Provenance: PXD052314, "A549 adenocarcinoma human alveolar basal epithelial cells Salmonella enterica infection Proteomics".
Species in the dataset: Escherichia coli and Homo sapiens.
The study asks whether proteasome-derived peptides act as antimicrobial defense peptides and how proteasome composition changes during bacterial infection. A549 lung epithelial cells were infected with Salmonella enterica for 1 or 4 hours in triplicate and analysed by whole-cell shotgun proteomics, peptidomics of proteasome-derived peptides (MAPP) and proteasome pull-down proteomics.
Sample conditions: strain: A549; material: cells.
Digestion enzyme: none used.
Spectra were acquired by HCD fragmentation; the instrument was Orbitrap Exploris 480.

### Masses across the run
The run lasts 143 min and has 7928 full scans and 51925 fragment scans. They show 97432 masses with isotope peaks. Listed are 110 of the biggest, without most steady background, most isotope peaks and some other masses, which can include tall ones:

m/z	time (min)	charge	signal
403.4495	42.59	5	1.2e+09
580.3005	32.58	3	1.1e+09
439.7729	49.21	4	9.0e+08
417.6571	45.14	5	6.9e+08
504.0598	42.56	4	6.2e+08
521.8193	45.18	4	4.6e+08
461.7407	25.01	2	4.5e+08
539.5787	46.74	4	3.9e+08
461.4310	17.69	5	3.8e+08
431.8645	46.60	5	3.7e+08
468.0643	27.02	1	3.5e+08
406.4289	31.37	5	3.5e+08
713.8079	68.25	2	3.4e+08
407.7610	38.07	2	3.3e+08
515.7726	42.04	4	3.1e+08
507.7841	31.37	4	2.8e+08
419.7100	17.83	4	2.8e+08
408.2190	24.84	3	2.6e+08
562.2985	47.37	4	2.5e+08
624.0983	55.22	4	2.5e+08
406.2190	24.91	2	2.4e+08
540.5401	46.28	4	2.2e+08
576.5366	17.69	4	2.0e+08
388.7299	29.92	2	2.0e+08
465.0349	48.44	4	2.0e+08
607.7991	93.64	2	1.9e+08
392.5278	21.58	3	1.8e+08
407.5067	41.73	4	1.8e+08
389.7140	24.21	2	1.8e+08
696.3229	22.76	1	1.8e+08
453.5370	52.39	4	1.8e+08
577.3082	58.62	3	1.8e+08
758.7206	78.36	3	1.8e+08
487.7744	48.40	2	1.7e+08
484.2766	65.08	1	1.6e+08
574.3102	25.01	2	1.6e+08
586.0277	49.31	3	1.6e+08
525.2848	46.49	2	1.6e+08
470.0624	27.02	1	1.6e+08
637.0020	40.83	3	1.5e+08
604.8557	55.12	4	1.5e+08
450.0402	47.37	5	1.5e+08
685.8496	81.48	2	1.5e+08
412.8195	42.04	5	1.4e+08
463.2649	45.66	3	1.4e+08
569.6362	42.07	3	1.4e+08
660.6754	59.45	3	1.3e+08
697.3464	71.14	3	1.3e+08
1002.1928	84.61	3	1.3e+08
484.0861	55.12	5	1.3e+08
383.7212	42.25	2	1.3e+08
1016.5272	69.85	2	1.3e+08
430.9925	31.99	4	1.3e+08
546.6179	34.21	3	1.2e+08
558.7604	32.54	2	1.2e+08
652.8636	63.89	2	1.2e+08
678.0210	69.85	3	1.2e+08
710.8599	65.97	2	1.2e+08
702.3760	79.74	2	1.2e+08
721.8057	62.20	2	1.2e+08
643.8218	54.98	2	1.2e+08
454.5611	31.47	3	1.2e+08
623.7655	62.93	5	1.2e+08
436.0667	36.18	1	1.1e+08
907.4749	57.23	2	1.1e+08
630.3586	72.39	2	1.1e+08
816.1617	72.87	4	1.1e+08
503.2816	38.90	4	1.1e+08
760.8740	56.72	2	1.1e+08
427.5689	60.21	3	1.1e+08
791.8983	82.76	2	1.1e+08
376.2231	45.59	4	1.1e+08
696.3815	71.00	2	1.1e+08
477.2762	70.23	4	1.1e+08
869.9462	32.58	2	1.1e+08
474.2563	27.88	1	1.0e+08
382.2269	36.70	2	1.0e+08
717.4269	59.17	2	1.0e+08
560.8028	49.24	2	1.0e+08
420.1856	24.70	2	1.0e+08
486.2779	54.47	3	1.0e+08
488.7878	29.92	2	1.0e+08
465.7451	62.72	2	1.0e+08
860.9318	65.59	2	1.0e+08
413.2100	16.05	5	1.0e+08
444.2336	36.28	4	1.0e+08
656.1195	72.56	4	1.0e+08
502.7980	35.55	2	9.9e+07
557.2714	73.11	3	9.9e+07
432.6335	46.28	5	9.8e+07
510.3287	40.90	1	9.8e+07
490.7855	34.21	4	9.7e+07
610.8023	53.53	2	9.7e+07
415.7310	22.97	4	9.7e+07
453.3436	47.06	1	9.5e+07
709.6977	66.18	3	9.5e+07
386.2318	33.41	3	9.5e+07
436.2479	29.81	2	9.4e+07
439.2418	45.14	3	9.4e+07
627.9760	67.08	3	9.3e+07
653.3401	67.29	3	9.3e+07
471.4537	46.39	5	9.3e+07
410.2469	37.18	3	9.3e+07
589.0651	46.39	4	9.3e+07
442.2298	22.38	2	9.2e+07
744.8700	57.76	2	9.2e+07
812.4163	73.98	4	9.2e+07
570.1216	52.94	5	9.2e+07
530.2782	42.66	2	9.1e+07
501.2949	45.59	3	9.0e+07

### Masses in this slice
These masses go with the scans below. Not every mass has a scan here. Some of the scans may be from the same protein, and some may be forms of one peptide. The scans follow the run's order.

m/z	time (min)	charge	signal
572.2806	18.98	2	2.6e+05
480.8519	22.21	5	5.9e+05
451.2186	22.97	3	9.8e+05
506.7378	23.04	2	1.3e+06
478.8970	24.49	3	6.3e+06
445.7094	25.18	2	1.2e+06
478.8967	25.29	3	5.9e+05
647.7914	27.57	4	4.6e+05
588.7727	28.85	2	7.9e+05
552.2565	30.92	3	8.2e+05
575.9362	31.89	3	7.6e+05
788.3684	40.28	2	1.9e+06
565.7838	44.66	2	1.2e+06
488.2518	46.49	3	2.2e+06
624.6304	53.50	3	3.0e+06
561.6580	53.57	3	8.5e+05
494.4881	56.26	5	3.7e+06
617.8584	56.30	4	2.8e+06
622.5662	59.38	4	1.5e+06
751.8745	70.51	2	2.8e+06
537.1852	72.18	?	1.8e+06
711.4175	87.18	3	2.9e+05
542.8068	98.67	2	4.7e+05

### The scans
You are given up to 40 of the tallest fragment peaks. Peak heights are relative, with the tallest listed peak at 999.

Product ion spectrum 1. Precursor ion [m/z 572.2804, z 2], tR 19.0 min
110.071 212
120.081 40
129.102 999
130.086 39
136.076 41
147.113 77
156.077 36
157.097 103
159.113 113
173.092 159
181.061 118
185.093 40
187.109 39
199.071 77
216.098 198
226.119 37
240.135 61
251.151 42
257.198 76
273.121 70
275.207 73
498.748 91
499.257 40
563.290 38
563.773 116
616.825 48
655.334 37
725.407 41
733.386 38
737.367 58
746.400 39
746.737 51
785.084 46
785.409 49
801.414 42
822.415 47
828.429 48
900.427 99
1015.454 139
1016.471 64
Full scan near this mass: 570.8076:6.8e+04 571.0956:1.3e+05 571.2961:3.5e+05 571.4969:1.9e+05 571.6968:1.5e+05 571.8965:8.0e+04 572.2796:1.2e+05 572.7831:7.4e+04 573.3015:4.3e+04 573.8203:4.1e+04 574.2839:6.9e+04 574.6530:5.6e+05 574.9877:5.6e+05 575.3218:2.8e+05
Suggested sequence: KDYSDITSSK [90%]
Source protein: Transcription initiation factor IIE subunit beta (GTF2E2, P29084)
What each peak is:
110.071 212 none
120.081 40 none
129.102 999 y1-H2O
130.086 39 y1-NH3
136.076 41 immonium Y
147.113 77 y1
156.077 36 none
157.097 103 none
159.113 113 none
173.092 159 none
181.061 118 none
185.093 40 none
187.109 39 none
199.071 77 none
216.098 198 none
226.119 37 b2-H2O
240.135 61 none
251.151 42 none
257.198 76 none
273.121 70 none
275.207 73 none
498.748 91 none
499.257 40 none
563.290 38 none
563.773 116 parent-NH3++
616.825 48 none
655.334 37 none
725.407 41 none
733.386 38 none
737.367 58 y7
746.400 39 none
746.737 51 none
785.084 46 none
785.409 49 none
801.414 42 none
822.415 47 none
828.429 48 none
900.427 99 y8
1015.454 139 y9
1016.471 64 none

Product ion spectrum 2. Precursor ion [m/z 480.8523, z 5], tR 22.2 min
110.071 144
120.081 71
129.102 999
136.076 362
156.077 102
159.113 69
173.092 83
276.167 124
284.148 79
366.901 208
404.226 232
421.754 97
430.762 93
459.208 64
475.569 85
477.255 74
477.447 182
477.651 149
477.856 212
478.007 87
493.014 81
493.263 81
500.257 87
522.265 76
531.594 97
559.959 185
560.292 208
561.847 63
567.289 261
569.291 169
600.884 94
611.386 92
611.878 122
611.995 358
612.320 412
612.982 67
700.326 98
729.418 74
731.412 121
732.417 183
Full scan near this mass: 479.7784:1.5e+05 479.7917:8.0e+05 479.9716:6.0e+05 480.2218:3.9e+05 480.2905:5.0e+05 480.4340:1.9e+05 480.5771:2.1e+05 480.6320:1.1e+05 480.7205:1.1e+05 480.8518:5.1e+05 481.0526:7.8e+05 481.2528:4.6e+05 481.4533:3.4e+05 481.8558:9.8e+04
Suggested sequence: RNMGYVQQRRESSLKYQTR [90%]
Source protein: Mitotic checkpoint protein BUB3 (BUB3, O43684)
What each peak is:
110.071 144 none
120.081 71 none
129.102 999 none
136.076 362 immonium Y
156.077 102 none
159.113 69 none
173.092 83 none
276.167 124 y2
284.148 79 y4++
366.901 208 none
404.226 232 y3
421.754 97 none
430.762 93 none
459.208 64 none
475.569 85 none
477.255 74 parent-H2O^5
477.447 182 parent-NH3^5
477.651 149 parent-NH3^5 M+1
477.856 212 parent-NH3^5 M+2
478.007 87 none
493.014 81 none
493.263 81 none
500.257 87 none
522.265 76 none
531.594 97 b13+++
559.959 185 none
560.292 208 none
561.847 63 none
567.289 261 y4
569.291 169 b14+++
600.884 94 none
611.386 92 none
611.878 122 none
611.995 358 b15+++
612.320 412 none
612.982 67 none
700.326 98 none
729.418 74 none
731.412 121 none
732.417 183 none

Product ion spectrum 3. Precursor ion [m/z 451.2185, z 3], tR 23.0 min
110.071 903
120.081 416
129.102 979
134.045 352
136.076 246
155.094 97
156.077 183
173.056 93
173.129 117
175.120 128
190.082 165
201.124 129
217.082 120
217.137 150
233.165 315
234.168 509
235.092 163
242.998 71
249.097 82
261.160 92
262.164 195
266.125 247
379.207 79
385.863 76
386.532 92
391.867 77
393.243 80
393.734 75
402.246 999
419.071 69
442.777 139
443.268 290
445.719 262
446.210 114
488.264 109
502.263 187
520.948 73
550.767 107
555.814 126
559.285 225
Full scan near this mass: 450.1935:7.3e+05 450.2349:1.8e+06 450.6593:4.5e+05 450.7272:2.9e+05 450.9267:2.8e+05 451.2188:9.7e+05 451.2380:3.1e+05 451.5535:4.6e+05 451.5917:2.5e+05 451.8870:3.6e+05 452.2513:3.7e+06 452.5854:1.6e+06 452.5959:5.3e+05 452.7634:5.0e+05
Suggested sequence: HQLKMHDLNTD [99%]
Source protein: Mitotic checkpoint protein BUB3 (BUB3, O43684)
What each peak is:
110.071 903 immonium H
120.081 416 none
129.102 979 none
134.045 352 y1
136.076 246 none
155.094 97 none
156.077 183 none
173.056 93 none
173.129 117 none
175.120 128 none
190.082 165 none
201.124 129 none
217.082 120 y2-H2O
217.137 150 none
233.165 315 none
234.168 509 none
235.092 163 y2
242.998 71 none
249.097 82 b2-NH3
261.160 92 none
262.164 195 none
266.125 247 b2
379.207 79 b3
385.863 76 none
386.532 92 none
391.867 77 none
393.243 80 none
393.734 75 none
402.246 999 none
419.071 69 none
442.777 139 none
443.268 290 none
445.719 262 b7++
446.210 114 none
488.264 109 none
502.263 187 b8++
520.948 73 none
550.767 107 b9-NH3++
555.814 126 none
559.285 225 b9++

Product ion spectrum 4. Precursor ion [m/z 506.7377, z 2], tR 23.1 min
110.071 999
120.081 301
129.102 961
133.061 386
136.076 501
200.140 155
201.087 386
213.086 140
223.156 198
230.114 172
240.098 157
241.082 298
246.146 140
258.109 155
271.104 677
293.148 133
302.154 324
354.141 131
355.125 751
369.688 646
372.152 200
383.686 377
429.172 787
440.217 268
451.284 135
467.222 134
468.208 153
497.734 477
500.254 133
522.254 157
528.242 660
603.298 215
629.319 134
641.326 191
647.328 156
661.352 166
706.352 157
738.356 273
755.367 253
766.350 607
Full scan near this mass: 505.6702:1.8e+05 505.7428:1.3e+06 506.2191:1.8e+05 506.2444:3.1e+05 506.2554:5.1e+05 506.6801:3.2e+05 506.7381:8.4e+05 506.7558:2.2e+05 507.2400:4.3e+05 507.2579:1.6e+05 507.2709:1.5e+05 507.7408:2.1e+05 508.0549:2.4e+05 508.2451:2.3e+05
Suggested sequence: QENLVGTHD [99%]
Source protein: Mitotic checkpoint protein BUB3 (BUB3, O43684)
What each peak is:
110.071 999 immonium H
120.081 301 none
129.102 961 none
133.061 386 none
136.076 501 none
200.140 155 none
201.087 386 none
213.086 140 none
223.156 198 none
230.114 172 a2
240.098 157 b2-H2O
241.082 298 b2-NH3
246.146 140 none
258.109 155 b2
271.104 677 y2
293.148 133 none
302.154 324 none
354.141 131 b3-H2O
355.125 751 b3-NH3
369.688 646 none
372.152 200 b3
383.686 377 none
429.172 787 y4
440.217 268 b8++
451.284 135 none
467.222 134 b4-H2O
468.208 153 b4-NH3
497.734 477 parent-H2O++
500.254 133 none
522.254 157 none
528.242 660 y5
603.298 215 none
629.319 134 none
641.326 191 b6
647.328 156 none
661.352 166 none
706.352 157 none
738.356 273 none
755.367 253 y7
766.350 607 none

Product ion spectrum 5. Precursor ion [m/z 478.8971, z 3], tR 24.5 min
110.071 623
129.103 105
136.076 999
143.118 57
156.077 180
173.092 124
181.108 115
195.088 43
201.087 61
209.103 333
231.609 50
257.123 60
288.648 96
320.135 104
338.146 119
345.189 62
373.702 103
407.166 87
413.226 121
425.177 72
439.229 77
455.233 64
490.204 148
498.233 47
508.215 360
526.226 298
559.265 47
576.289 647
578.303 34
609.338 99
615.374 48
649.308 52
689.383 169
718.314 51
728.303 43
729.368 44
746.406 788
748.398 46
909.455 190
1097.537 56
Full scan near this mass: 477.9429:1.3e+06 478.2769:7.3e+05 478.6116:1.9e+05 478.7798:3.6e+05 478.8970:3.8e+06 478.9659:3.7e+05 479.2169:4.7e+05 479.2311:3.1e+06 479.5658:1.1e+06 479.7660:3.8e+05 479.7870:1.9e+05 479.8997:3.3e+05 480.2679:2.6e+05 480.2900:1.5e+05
Suggested sequence: HAESTYGLYRTH [99%]
Source protein: 6-phosphogluconolactonase (PGLS, O95336)
What each peak is:
110.071 623 immonium H
129.103 105 none
136.076 999 immonium Y
143.118 57 none
156.077 180 y1
173.092 124 AE-CO internal
181.108 115 a2
195.088 43 none
201.087 61 AE internal
209.103 333 b2
231.609 50 none
257.123 60 y2
288.648 96 y4++
320.135 104 b3-H2O
338.146 119 b3
345.189 62 y5++
373.702 103 y6++
407.166 87 b4-H2O
413.226 121 y3
425.177 72 b4
439.229 77 none
455.233 64 y7++
490.204 148 none
498.233 47 a5
508.215 360 b5-H2O
526.226 298 b5
559.265 47 y4-NH3
576.289 647 y4
578.303 34 none
609.338 99 none
615.374 48 none
649.308 52 y11++
689.383 169 none
718.314 51 none
728.303 43 b7-H2O
729.368 44 y6-NH3
746.406 788 none
748.398 46 none
909.455 190 y7
1097.537 56 y9

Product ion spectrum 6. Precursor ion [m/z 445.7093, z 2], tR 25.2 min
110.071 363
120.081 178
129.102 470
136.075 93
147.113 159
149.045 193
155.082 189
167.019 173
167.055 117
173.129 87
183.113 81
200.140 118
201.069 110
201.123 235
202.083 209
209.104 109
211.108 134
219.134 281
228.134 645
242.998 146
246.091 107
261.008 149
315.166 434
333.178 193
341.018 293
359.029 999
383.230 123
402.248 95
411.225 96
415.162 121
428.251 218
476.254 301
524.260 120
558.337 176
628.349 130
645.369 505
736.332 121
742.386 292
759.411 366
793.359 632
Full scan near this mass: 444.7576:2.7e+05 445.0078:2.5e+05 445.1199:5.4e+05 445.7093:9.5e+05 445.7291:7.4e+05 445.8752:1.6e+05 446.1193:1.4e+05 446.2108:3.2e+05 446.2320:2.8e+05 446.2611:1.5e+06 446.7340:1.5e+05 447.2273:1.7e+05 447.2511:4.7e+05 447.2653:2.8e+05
Suggested sequence: PGMEPTMK [99%]
Source protein: CCR4-NOT transcription complex subunit 2 (CNOT2, Q9NZN8)
What each peak is:
110.071 363 none
120.081 178 none
129.102 470 y1-H2O
136.075 93 none
147.113 159 y1
149.045 193 none
155.082 189 b2
167.019 173 none
167.055 117 none
173.129 87 none
183.113 81 none
200.140 118 none
201.069 110 none
201.123 235 none
202.083 209 none
209.104 109 none
211.108 134 none
219.134 281 none
228.134 645 none
242.998 146 none
246.091 107 none
261.008 149 none
315.166 434 none
333.178 193 none
341.018 293 none
359.029 999 none
383.230 123 none
402.248 95 none
411.225 96 none
415.162 121 b4
428.251 218 none
476.254 301 y4
524.260 120 none
558.337 176 none
628.349 130 none
645.369 505 none
736.332 121 y6
742.386 292 none
759.411 366 none
793.359 632 y7
Probably mixed in: MNSGVRLN, charge 2, m/z 445.73; its peaks: 246.091 b2 | 402.248 y3 | 558.337 y5 | 645.369 y6 | 759.411 y7

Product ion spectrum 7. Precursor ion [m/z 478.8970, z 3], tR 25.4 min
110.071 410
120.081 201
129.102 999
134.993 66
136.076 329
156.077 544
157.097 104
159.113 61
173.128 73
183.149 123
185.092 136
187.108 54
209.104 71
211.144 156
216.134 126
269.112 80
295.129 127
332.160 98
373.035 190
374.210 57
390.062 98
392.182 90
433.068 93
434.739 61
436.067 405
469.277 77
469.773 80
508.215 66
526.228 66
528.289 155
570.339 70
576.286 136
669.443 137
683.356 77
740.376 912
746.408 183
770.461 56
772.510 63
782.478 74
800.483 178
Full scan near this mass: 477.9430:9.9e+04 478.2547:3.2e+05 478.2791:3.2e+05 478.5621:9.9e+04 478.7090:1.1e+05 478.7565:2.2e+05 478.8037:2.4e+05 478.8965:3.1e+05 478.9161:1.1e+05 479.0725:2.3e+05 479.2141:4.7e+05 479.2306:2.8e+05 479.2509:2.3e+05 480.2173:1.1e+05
The same precursor as scan 5. Shared peaks include scan 5's b2, b5, y1 and y4.
Suggested sequence: HAESTYGLYRTH [90%]
Source protein: 6-phosphogluconolactonase (PGLS, O95336)
What each peak is:
110.071 410 immonium H
120.081 201 none
129.102 999 none
134.993 66 none
136.076 329 immonium Y
156.077 544 y1
157.097 104 none
159.113 61 none
173.128 73 none
183.149 123 none
185.092 136 none
187.108 54 none
209.104 71 b2
211.144 156 none
216.134 126 none
269.112 80 none
295.129 127 none
332.160 98 none
373.035 190 none
374.210 57 none
390.062 98 none
392.182 90 none
433.068 93 none
434.739 61 none
436.067 405 none
469.277 77 none
469.773 80 none
508.215 66 b5-H2O
526.228 66 b5
528.289 155 none
570.339 70 none
576.286 136 y4
669.443 137 none
683.356 77 none
740.376 912 none
746.408 183 y6
770.461 56 none
772.510 63 none
782.478 74 none
800.483 178 none

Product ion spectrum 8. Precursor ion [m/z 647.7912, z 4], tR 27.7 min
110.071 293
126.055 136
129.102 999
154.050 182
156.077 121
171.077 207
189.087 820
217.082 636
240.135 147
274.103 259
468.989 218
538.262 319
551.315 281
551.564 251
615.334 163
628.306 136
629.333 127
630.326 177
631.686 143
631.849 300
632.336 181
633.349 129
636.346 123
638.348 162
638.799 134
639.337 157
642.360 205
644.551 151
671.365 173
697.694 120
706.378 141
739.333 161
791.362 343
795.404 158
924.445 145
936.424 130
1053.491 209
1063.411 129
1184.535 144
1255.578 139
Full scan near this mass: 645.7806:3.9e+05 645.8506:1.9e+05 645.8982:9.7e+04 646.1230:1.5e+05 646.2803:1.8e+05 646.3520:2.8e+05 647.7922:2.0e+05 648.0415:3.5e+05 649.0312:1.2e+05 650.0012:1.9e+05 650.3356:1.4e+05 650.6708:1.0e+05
Suggested sequence: SEGVTNEKGTDSQAMEEEKPEGHV [90%]
Source protein: Peptidyl-prolyl cis-trans isomerase FKBP5 (FKBP5, Q13451)
What each peak is:
110.071 293 immonium H
126.055 136 none
129.102 999 none
154.050 182 none
156.077 121 none
171.077 207 none
189.087 820 a2
217.082 636 b2
240.135 147 none
274.103 259 b3
468.989 218 none
538.262 319 y5
551.315 281 none
551.564 251 none
615.334 163 none
628.306 136 none
629.333 127 none
630.326 177 none
631.686 143 none
631.849 300 none
632.336 181 none
633.349 129 none
636.346 123 none
638.348 162 none
638.799 134 none
639.337 157 none
642.360 205 none
644.551 151 none
671.365 173 none
697.694 120 none
706.378 141 none
739.333 161 y20+++
791.362 343 y22+++
795.404 158 y7
924.445 145 y8
936.424 130 y17++
1053.491 209 y9
1063.411 129 none
1184.535 144 y10
1255.578 139 y11

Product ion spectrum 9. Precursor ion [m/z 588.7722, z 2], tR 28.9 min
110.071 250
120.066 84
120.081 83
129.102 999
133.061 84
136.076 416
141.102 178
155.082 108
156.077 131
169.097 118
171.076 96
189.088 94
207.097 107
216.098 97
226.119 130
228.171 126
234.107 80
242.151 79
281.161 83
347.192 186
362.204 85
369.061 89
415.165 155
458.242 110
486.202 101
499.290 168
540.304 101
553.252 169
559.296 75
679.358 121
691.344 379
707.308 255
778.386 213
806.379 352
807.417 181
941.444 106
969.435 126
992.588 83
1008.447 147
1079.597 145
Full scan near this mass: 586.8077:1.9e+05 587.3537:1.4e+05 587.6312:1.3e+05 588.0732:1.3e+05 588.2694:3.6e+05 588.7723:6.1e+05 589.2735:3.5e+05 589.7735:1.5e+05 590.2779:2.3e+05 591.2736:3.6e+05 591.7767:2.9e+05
Suggested sequence: APGMEPTMKTN [99%]
Source protein: CCR4-NOT transcription complex subunit 2 (CNOT2, Q9NZN8)
What each peak is:
110.071 250 none
120.066 84 none
120.081 83 none
129.102 999 none
133.061 84 y1
136.076 416 none
141.102 178 a2
155.082 108 none
156.077 131 none
169.097 118 b2
171.076 96 none
189.088 94 none
207.097 107 none
216.098 97 y2-H2O
226.119 130 b3
228.171 126 none
234.107 80 y2
242.151 79 none
281.161 83 none
347.192 186 none
362.204 85 y3
369.061 89 none
415.165 155 PGME internal
458.242 110 PTMK internal
486.202 101 b5
499.290 168 none
540.304 101 none
553.252 169 y10++
559.296 75 none
679.358 121 none
691.344 379 y6
707.308 255 none
778.386 213 none
806.379 352 none
807.417 181 none
941.444 106 none
969.435 126 none
992.588 83 none
1008.447 147 y9
1079.597 145 none

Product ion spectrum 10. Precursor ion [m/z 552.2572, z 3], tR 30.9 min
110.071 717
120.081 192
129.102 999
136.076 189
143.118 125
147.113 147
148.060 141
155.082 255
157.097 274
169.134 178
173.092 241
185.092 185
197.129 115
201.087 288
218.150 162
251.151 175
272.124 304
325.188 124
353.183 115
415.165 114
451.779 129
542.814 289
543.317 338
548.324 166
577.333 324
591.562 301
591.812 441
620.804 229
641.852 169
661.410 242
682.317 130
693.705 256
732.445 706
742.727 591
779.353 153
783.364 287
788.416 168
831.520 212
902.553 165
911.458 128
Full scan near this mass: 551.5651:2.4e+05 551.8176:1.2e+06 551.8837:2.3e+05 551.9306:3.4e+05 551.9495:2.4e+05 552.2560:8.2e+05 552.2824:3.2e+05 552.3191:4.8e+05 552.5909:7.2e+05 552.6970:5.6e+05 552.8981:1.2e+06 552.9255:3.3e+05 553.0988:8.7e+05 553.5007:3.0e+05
Compared with scan 6, this peptide measures about 764.35 Da heavier. The peaks in common include that scan's b2 and b4. Moved by the same mass: scan 6's y1 to 911.458 (y7 here).
Suggested sequence: PGMEPTMKTNTYER [90%]
Source protein: CCR4-NOT transcription complex subunit 2 (CNOT2, Q9NZN8)
What each peak is:
110.071 717 none
120.081 192 none
129.102 999 none
136.076 189 immonium Y
143.118 125 none
147.113 147 none
148.060 141 none
155.082 255 b2
157.097 274 none
169.134 178 none
173.092 241 none
185.092 185 none
197.129 115 none
201.087 288 none
218.150 162 none
251.151 175 none
272.124 304 none
325.188 124 none
353.183 115 none
415.165 114 b4
451.779 129 none
542.814 289 none
543.317 338 none
548.324 166 none
577.333 324 none
591.562 301 none
591.812 441 none
620.804 229 y10++
641.852 169 none
661.410 242 none
682.317 130 y5
693.705 256 none
732.445 706 none
742.727 591 none
779.353 153 y13++
783.364 287 y6
788.416 168 none
831.520 212 none
902.553 165 none
911.458 128 y7

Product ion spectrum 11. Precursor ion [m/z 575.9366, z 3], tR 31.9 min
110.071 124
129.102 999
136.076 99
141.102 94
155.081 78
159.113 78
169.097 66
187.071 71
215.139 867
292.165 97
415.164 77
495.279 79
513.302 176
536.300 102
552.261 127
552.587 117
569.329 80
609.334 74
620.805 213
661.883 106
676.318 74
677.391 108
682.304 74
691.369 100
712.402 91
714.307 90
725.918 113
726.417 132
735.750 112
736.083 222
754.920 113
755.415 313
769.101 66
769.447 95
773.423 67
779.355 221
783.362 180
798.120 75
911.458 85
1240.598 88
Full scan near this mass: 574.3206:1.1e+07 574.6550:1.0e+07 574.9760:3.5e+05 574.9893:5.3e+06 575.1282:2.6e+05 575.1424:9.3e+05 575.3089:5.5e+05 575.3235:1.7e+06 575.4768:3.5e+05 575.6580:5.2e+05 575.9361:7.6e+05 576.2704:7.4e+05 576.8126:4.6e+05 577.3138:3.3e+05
Relative to scan 10, the neutral mass is about 71.04 Da heavier. Recurring here: that scan's y6, y7, y10++ and y13++.
Suggested sequence: APGMEPTMKTNTYER [90%]
Source protein: CCR4-NOT transcription complex subunit 2 (CNOT2, Q9NZN8)
What each peak is:
110.071 124 none
129.102 999 none
136.076 99 immonium Y
141.102 94 a2
155.081 78 none
159.113 78 none
169.097 66 b2
187.071 71 none
215.139 867 none
292.165 97 none
415.164 77 none
495.279 79 none
513.302 176 none
536.300 102 none
552.261 127 y14+++
552.587 117 none
569.329 80 none
609.334 74 none
620.805 213 y10++
661.883 106 none
676.318 74 y11-H2O++
677.391 108 none
682.304 74 none
691.369 100 none
712.402 91 none
714.307 90 none
725.918 113 none
726.417 132 none
735.750 112 none
736.083 222 none
754.920 113 none
755.415 313 none
769.101 66 none
769.447 95 none
773.423 67 none
779.355 221 y13++
783.362 180 y6
798.120 75 none
911.458 85 y7
1240.598 88 y10

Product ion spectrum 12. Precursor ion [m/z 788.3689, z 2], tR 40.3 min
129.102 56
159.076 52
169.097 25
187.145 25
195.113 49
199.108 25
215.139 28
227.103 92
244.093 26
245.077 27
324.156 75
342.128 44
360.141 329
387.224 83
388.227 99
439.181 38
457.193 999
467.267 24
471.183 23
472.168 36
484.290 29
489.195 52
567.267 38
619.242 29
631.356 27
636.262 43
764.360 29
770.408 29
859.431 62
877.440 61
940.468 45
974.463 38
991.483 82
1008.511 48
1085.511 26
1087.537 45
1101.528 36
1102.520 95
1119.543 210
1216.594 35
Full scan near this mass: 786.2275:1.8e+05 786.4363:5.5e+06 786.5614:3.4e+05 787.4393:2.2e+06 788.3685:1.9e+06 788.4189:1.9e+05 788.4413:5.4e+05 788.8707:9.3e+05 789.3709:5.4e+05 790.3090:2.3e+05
Suggested sequence: TGSNEFKLNQPPED [99%]
Source protein: Mitotic checkpoint protein BUB3 (BUB3, O43684)
What each peak is:
129.102 56 none
159.076 52 b2
169.097 25 none
187.145 25 none
195.113 49 PP internal
199.108 25 PE-CO internal
215.139 28 none
227.103 92 PE internal
244.093 26 NE internal
245.077 27 y2-H2O
324.156 75 PPE internal
342.128 44 y3-H2O
360.141 329 y3
387.224 83 none
388.227 99 none
439.181 38 y4-H2O
457.193 999 y4
467.267 24 none
471.183 23 b5-H2O
472.168 36 b5-NH3
484.290 29 KLNQ internal
489.195 52 b5
567.267 38 none
619.242 29 none
631.356 27 none
636.262 43 b6
764.360 29 b7
770.408 29 none
859.431 62 b8-H2O
877.440 61 b8
940.468 45 y8
974.463 38 b9-NH3
991.483 82 b9
1008.511 48 none
1085.511 26 none
1087.537 45 y9
1101.528 36 b10-H2O
1102.520 95 b10-NH3
1119.543 210 b10
1216.594 35 b11

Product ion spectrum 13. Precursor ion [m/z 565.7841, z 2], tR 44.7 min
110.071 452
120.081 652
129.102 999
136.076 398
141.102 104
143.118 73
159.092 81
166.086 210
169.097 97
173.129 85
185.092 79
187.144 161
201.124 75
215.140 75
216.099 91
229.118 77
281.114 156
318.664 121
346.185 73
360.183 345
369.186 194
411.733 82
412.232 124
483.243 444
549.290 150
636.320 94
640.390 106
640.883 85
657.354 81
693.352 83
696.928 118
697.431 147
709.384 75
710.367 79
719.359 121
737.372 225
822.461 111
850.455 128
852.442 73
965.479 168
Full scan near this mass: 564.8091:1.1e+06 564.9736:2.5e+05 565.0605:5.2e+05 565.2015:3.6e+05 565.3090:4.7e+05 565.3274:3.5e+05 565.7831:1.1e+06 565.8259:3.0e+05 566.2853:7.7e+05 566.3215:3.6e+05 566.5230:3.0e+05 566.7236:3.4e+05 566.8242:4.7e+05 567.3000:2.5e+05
Suggested sequence: (ac)-AAARHSTLDF [99%]
Source protein: Spermine synthase (SMS, P52788)
What each peak is:
110.071 452 immonium H
120.081 652 immonium F
129.102 999 none
136.076 398 none
141.102 104 none
143.118 73 none
159.092 81 none
166.086 210 y1
169.097 97 none
173.129 85 none
185.092 79 b2
187.144 161 TL-CO internal
201.124 75 LD-CO internal
215.140 75 TL internal
216.099 91 none
229.118 77 LD internal
281.114 156 y2
318.664 121 b6++
346.185 73 none
360.183 345 b7-H2O++
369.186 194 b7++
411.733 82 none
412.232 124 b4
483.243 444 b9++
549.290 150 b5
636.320 94 b6
640.390 106 none
640.883 85 none
657.354 81 none
693.352 83 none
696.928 118 none
697.431 147 none
709.384 75 none
710.367 79 none
719.359 121 b7-H2O
737.372 225 b7
822.461 111 a8
850.455 128 b8
852.442 73 none
965.479 168 b9

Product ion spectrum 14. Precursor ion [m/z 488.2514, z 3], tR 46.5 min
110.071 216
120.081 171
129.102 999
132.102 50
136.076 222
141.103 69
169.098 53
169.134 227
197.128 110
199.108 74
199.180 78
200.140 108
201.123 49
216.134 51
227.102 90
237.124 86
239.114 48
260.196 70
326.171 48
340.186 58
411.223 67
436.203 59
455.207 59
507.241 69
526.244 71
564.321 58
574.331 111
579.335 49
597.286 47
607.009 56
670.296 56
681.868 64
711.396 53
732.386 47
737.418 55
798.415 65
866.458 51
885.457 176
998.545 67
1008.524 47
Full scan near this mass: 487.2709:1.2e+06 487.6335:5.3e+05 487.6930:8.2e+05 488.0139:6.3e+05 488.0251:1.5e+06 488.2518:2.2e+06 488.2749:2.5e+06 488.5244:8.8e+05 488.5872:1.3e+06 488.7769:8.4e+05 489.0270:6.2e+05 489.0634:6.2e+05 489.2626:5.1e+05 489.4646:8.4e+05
Suggested sequence: PVEEAAEDYAKKL [99%]
Source protein: 6-phosphogluconolactonase (PGLS, O95336)
What each peak is:
110.071 216 none
120.081 171 none
129.102 999 none
132.102 50 y1
136.076 222 immonium Y
141.103 69 none
169.098 53 none
169.134 227 a2
197.128 110 b2
199.108 74 none
199.180 78 none
200.140 108 none
201.123 49 none
216.134 51 none
227.102 90 none
237.124 86 none
239.114 48 none
260.196 70 y2
326.171 48 b3
340.186 58 none
411.223 67 none
436.203 59 none
455.207 59 b4
507.241 69 none
526.244 71 b5
564.321 58 none
574.331 111 none
579.335 49 none
597.286 47 b6
607.009 56 none
670.296 56 none
681.868 64 none
711.396 53 none
732.386 47 none
737.418 55 y6
798.415 65 none
866.458 51 y7
885.457 176 none
998.545 67 none
1008.524 47 y9

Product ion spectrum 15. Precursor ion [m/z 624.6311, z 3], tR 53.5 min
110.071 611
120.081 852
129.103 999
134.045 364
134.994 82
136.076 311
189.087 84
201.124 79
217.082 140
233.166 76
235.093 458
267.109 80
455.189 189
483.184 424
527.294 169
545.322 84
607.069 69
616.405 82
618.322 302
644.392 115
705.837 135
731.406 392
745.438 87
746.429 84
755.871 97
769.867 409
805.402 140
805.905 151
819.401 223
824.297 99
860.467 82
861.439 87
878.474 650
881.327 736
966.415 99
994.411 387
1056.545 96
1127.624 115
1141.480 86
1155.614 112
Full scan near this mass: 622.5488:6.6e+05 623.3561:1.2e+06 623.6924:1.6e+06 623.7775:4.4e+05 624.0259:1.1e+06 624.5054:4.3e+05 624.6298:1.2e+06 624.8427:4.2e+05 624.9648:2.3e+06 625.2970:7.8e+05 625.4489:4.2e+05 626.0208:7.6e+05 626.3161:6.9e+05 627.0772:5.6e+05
Suggested sequence: DTEHPEDGIFIRQVTD [99%]
Source protein: Mitotic checkpoint protein BUB3 (BUB3, O43684)
What each peak is:
110.071 611 immonium H
120.081 852 immonium F
129.103 999 none
134.045 364 y1
134.994 82 none
136.076 311 none
189.087 84 a2
201.124 79 VT internal
217.082 140 b2
233.166 76 none
235.093 458 y2
267.109 80 EH internal
455.189 189 a4
483.184 424 b4
527.294 169 none
545.322 84 FIRQ internal
607.069 69 none
616.405 82 none
618.322 302 y5
644.392 115 none
705.837 135 b12++
731.406 392 y6
745.438 87 none
746.429 84 none
755.871 97 none
769.867 409 b13++
805.402 140 none
805.905 151 none
819.401 223 b14++
824.297 99 none
860.467 82 y7-H2O
861.439 87 none
878.474 650 y7
881.327 736 b8
966.415 99 a9
994.411 387 b9
1056.545 96 none
1127.624 115 none
1141.480 86 b10
1155.614 112 none

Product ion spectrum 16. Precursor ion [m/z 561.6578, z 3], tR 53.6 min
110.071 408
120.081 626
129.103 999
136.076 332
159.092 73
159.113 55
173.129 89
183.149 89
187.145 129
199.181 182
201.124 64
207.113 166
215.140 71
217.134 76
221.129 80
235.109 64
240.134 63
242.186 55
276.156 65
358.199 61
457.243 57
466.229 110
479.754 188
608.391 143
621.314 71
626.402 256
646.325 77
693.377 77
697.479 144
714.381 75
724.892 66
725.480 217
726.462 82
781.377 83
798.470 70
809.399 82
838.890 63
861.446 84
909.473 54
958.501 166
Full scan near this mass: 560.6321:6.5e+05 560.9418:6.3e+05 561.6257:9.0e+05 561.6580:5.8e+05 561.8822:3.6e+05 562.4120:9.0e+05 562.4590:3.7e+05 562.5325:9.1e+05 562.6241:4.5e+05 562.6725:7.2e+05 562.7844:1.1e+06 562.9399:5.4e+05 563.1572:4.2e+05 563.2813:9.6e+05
Suggested sequence: AARLLTVPFEKHSTL [90%]
Source protein: 6-phosphogluconolactonase (PGLS, O95336)
What each peak is:
110.071 408 immonium H
120.081 626 immonium F
129.103 999 none
136.076 332 none
159.092 73 none
159.113 55 none
173.129 89 none
183.149 89 none
187.145 129 none
199.181 182 none
201.124 64 none
207.113 166 none
215.140 71 y2-H2O
217.134 76 none
221.129 80 none
235.109 64 none
240.134 63 none
242.186 55 none
276.156 65 none
358.199 61 none
457.243 57 y4
466.229 110 none
479.754 188 y8++
608.391 143 b6-H2O
621.314 71 none
626.402 256 b6
646.325 77 none
693.377 77 none
697.479 144 a7
714.381 75 y6
724.892 66 none
725.480 217 b7
726.462 82 none
781.377 83 none
798.470 70 none
809.399 82 none
838.890 63 none
861.446 84 y7
909.473 54 none
958.501 166 y8

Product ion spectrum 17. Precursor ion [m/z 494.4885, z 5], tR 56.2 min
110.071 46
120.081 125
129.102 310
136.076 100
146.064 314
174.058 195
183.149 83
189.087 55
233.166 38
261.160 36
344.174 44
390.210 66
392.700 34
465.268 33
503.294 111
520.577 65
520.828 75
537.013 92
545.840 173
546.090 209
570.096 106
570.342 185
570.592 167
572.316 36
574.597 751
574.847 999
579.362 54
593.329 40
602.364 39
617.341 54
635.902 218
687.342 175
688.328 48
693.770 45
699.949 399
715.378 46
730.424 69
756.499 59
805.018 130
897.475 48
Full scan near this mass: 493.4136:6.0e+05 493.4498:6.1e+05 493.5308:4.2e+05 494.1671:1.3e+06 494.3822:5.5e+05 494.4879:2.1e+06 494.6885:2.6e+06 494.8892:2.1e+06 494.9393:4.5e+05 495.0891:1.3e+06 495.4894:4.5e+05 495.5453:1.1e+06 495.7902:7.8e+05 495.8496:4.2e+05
Suggested sequence: (ac)-MDTSRVQPIKLARVTKVLGRTG [90%]
Source protein: Small ribosomal subunit protein eS28 (RPS28, P62857)
What each peak is:
110.071 46 none
120.081 125 none
129.102 310 none
136.076 100 none
146.064 314 a1
174.058 195 b1
183.149 83 none
189.087 55 none
233.166 38 none
261.160 36 none
344.174 44 none
390.210 66 y4
392.700 34 none
465.268 33 none
503.294 111 y5
520.577 65 none
520.828 75 none
537.013 92 y15+++
545.840 173 none
546.090 209 none
570.096 106 none
570.342 185 none
570.592 167 none
572.316 36 none
574.597 751 none
574.847 999 none
579.362 54 y11++
593.329 40 none
602.364 39 y6
617.341 54 none
635.902 218 y12++
687.342 175 none
688.328 48 none
693.770 45 y19+++
699.949 399 y13++
715.378 46 none
730.424 69 none
756.499 59 y14++
805.018 130 y15++
897.475 48 none

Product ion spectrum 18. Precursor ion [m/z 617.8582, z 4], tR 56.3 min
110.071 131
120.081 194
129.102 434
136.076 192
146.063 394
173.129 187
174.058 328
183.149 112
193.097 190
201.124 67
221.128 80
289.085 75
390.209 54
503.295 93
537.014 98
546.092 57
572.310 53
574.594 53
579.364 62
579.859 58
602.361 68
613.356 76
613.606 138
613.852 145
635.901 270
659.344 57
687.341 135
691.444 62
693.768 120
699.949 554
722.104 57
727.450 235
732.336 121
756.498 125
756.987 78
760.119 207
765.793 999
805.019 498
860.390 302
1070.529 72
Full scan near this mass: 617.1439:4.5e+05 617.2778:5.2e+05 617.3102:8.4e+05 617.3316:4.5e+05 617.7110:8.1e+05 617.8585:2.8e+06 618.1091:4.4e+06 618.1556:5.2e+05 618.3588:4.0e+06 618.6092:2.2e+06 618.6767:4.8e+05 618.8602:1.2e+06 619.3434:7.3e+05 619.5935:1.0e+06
Same neutral mass as scan 17, in a different charge state and at about the same time. Recurring here: that scan's y6, y11++, y12++, y13++, y14++, y15++, y15+++ and y19+++.
Suggested sequence: (ac)-MDTSRVQPIKLARVTKVLGRTG [99%]
Source protein: Small ribosomal subunit protein eS28 (RPS28, P62857)
What each peak is:
110.071 131 none
120.081 194 none
129.102 434 none
136.076 192 none
146.063 394 a1
173.129 187 VT-CO internal
174.058 328 b1
183.149 112 none
193.097 190 none
201.124 67 VT internal
221.128 80 none
289.085 75 b2
390.209 54 y4
503.295 93 y5
537.014 98 y15+++
546.092 57 none
572.310 53 none
574.594 53 y21++++
579.364 62 y11++
579.859 58 none
602.361 68 y6
613.356 76 parent-H2O++++
613.606 138 parent-NH3++++
613.852 145 parent-NH3++++ M+1
635.901 270 y12++
659.344 57 none
687.341 135 none
691.444 62 none
693.768 120 y19+++
699.949 554 y13++
722.104 57 none
727.450 235 y20+++
732.336 121 b6
756.498 125 y14++
756.987 78 none
760.119 207 none
765.793 999 y21+++
805.019 498 y15++
860.390 302 b7
1070.529 72 b9

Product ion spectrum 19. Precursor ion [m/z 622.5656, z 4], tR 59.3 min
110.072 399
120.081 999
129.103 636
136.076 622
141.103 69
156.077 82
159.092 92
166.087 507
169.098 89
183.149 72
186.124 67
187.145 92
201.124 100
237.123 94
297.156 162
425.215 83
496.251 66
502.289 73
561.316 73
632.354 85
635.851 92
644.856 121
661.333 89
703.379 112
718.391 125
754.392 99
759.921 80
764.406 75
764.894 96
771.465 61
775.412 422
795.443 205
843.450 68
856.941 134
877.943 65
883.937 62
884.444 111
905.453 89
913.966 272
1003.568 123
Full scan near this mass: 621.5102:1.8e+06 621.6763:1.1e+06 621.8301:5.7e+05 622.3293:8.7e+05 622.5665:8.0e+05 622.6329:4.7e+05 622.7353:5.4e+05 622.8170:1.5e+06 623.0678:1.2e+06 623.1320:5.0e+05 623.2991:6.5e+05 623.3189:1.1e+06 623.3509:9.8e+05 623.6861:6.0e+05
Suggested sequence: KLEERPHLPSTFNYNPAQQAF [90%]
Source protein: CCR4-NOT transcription complex subunit 2 (CNOT2, Q9NZN8)
What each peak is:
110.072 399 immonium H
120.081 999 immonium F
129.103 636 none
136.076 622 immonium Y
141.103 69 PA-CO internal
156.077 82 none
159.092 92 none
166.087 507 y1
169.098 89 PA internal
183.149 72 none
186.124 67 none
187.145 92 none
201.124 100 none
237.123 94 y2
297.156 162 PAQ internal
425.215 83 PAQQ internal
496.251 66 PAQQA internal
502.289 73 b8++
561.316 73 none
632.354 85 none
635.851 92 b11-H2O++
644.856 121 b11++
661.333 89 y6
703.379 112 none
718.391 125 b12++
754.392 99 none
759.921 80 none
764.406 75 none
764.894 96 none
771.465 61 none
775.412 422 b13++
795.443 205 none
843.450 68 none
856.941 134 b14++
877.943 65 none
883.937 62 none
884.444 111 none
905.453 89 b15-NH3++
913.966 272 b15++
1003.568 123 b8

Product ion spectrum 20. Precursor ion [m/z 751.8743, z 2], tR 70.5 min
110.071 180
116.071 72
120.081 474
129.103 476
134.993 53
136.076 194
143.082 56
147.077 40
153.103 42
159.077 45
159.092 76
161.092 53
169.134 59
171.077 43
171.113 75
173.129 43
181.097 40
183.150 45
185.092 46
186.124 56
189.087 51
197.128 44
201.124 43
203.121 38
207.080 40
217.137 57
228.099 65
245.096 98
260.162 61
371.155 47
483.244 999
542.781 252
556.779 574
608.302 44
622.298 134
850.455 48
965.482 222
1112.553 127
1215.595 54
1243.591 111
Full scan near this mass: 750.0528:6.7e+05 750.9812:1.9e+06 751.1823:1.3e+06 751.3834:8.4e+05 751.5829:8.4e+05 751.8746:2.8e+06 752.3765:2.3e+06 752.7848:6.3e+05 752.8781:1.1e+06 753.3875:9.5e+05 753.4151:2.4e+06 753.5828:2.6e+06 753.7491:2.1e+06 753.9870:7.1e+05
Compared with scan 13, the neutral mass is about 372.18 Da heavier. The peaks in common include that scan's b2, b8, b9 and b9++.
Suggested sequence: (ac)-AAARHSTLDFMLGA [90%]
Source protein: Spermine synthase (SMS, P52788)
What each peak is:
110.071 180 immonium H
116.071 72 none
120.081 474 immonium F
129.103 476 none
134.993 53 none
136.076 194 none
143.082 56 AA internal
147.077 40 y2
153.103 42 none
159.077 45 none
159.092 76 none
161.092 53 ST-CO internal
169.134 59 none
171.077 43 ST-H2O internal
171.113 75 LG internal
173.129 43 none
181.097 40 none
183.150 45 none
185.092 46 b2
186.124 56 none
189.087 51 ST internal
197.128 44 none
201.124 43 none
203.121 38 none
207.080 40 none
217.137 57 none
228.099 65 none
245.096 98 none
260.162 61 y3
371.155 47 none
483.244 999 b9++
542.781 252 none
556.779 574 b10++
608.302 44 none
622.298 134 b11++
850.455 48 b8
965.482 222 b9
1112.553 127 b10
1215.595 54 a11
1243.591 111 b11

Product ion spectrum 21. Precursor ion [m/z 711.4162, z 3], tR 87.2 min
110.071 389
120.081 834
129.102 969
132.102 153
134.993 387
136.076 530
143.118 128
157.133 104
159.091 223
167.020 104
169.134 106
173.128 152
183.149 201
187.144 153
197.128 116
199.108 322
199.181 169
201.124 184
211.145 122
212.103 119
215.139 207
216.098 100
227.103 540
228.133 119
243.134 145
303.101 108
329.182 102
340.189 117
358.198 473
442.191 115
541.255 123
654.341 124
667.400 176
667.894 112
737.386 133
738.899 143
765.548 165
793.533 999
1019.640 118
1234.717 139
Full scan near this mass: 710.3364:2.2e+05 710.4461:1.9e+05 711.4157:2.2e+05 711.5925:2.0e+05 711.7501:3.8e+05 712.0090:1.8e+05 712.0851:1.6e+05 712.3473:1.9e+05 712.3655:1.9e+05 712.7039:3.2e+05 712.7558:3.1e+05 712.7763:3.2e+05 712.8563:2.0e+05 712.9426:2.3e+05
Suggested sequence: LLSRLPIPESQVITINPEL [90%]
Source protein: 6-phosphogluconolactonase (PGLS, O95336)
What each peak is:
110.071 389 none
120.081 834 none
129.102 969 none
132.102 153 y1
134.993 387 none
136.076 530 none
143.118 128 none
157.133 104 none
159.091 223 none
167.020 104 none
169.134 106 none
173.128 152 none
183.149 201 none
187.144 153 none
197.128 116 none
199.108 322 none
199.181 169 a2
201.124 184 none
211.145 122 none
212.103 119 none
215.139 207 none
216.098 100 none
227.103 540 none
228.133 119 none
243.134 145 y2-H2O
303.101 108 none
329.182 102 TIN internal
340.189 117 y3-H2O
358.198 473 y3
442.191 115 none
541.255 123 none
654.341 124 none
667.400 176 b12++
667.894 112 none
737.386 133 none
738.899 143 none
765.548 165 none
793.533 999 b7
1019.640 118 b9
1234.717 139 b11

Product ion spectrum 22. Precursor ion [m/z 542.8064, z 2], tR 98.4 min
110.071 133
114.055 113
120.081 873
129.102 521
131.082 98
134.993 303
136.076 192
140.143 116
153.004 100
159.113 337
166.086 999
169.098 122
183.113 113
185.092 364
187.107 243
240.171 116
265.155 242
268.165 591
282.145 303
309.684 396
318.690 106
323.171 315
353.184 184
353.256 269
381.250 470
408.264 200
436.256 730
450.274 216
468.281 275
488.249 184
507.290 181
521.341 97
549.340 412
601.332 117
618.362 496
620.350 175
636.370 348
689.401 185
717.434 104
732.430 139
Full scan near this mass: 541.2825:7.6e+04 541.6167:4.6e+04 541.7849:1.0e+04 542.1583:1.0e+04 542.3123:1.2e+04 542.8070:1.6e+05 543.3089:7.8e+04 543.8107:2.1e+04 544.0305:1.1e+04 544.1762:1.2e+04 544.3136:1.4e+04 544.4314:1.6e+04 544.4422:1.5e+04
Suggested sequence: (ac)-AAPAPGLISVF [99%]
Source protein: 6-phosphogluconolactonase (PGLS, O95336)
What each peak is:
110.071 133 none
114.055 113 b1
120.081 873 immonium F
129.102 521 none
131.082 98 none
134.993 303 none
136.076 192 none
140.143 116 none
153.004 100 none
159.113 337 none
166.086 999 y1
169.098 122 none
183.113 113 none
185.092 364 b2
187.107 243 none
240.171 116 none
265.155 242 y2
268.165 591 PGL internal
282.145 303 b3
309.684 396 none
318.690 106 none
323.171 315 PAPG internal
353.184 184 b4
353.256 269 none
381.250 470 PGLI internal
408.264 200 none
436.256 730 PAPGL internal
450.274 216 none
468.281 275 PGLIS internal
488.249 184 none
507.290 181 none
521.341 97 none
549.340 412 PAPGLI internal
601.332 117 none
618.362 496 none
620.350 175 none
636.370 348 none
689.401 185 none
717.434 104 none
732.430 139 y7

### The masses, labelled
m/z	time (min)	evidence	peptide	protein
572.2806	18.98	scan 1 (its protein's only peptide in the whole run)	KDYSDITSSK	GTF2E2 (rests on one peptide)
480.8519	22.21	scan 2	RNMGYVQQRRESSLKYQTR	BUB3
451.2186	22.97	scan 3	HQLKMHDLNTD	BUB3
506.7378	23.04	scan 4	QENLVGTHD	BUB3
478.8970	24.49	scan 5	HAESTYGLYRTH	PGLS
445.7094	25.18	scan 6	PGMEPTMK	CNOT2
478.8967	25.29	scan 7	HAESTYGLYRTH	PGLS
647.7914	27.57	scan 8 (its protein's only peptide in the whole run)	SEGVTNEKGTDSQAMEEEKPEGHV	FKBP5 (rests on one peptide)
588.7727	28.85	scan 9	APGMEPTMKTN	CNOT2
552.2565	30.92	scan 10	PGMEPTMKTNTYER	CNOT2
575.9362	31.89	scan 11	APGMEPTMKTNTYER	CNOT2
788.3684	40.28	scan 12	TGSNEFKLNQPPED	BUB3
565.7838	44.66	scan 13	(ac)-AAARHSTLDF	SMS
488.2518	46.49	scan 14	PVEEAAEDYAKKL	PGLS
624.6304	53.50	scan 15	DTEHPEDGIFIRQVTD	BUB3
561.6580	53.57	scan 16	AARLLTVPFEKHSTL	PGLS
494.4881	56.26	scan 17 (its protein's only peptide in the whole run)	(ac)-MDTSRVQPIKLARVTKVLGRTG	RPS28 (rests on one peptide)
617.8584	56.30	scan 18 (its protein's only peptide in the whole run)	(ac)-MDTSRVQPIKLARVTKVLGRTG	RPS28 (rests on one peptide)
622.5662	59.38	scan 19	KLEERPHLPSTFNYNPAQQAF	CNOT2
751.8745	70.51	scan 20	(ac)-AAARHSTLDFMLGA	SMS
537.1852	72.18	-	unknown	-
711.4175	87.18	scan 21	LLSRLPIPESQVITINPEL	PGLS
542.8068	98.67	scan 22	(ac)-AAPAPGLISVF	PGLS

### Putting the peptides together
- Scans 2, 3, 4, 12 and 15: 5 peptides of Mitotic checkpoint protein BUB3 (BUB3, O43684). These scans cover residues 2-15, 77-96, 165-183 and 303-318 of its 328 residues.
- Scans 5, 7, 14, 16, 21 and 22: 5 peptides of 6-phosphogluconolactonase (PGLS, O95336). These scans cover residues 2-12, 87-130 and 244-258 of its 258 residues.
- Scans 6, 9, 10, 11 and 19: 5 peptides of CCR4-NOT transcription complex subunit 2 (CNOT2, Q9NZN8). These scans cover residues 482-496 and 520-540 of its 540 residues.
- Scans 13 and 20: 2 peptides of Spermine synthase (SMS, P52788). These scans cover residues 2-15 of its 366 residues.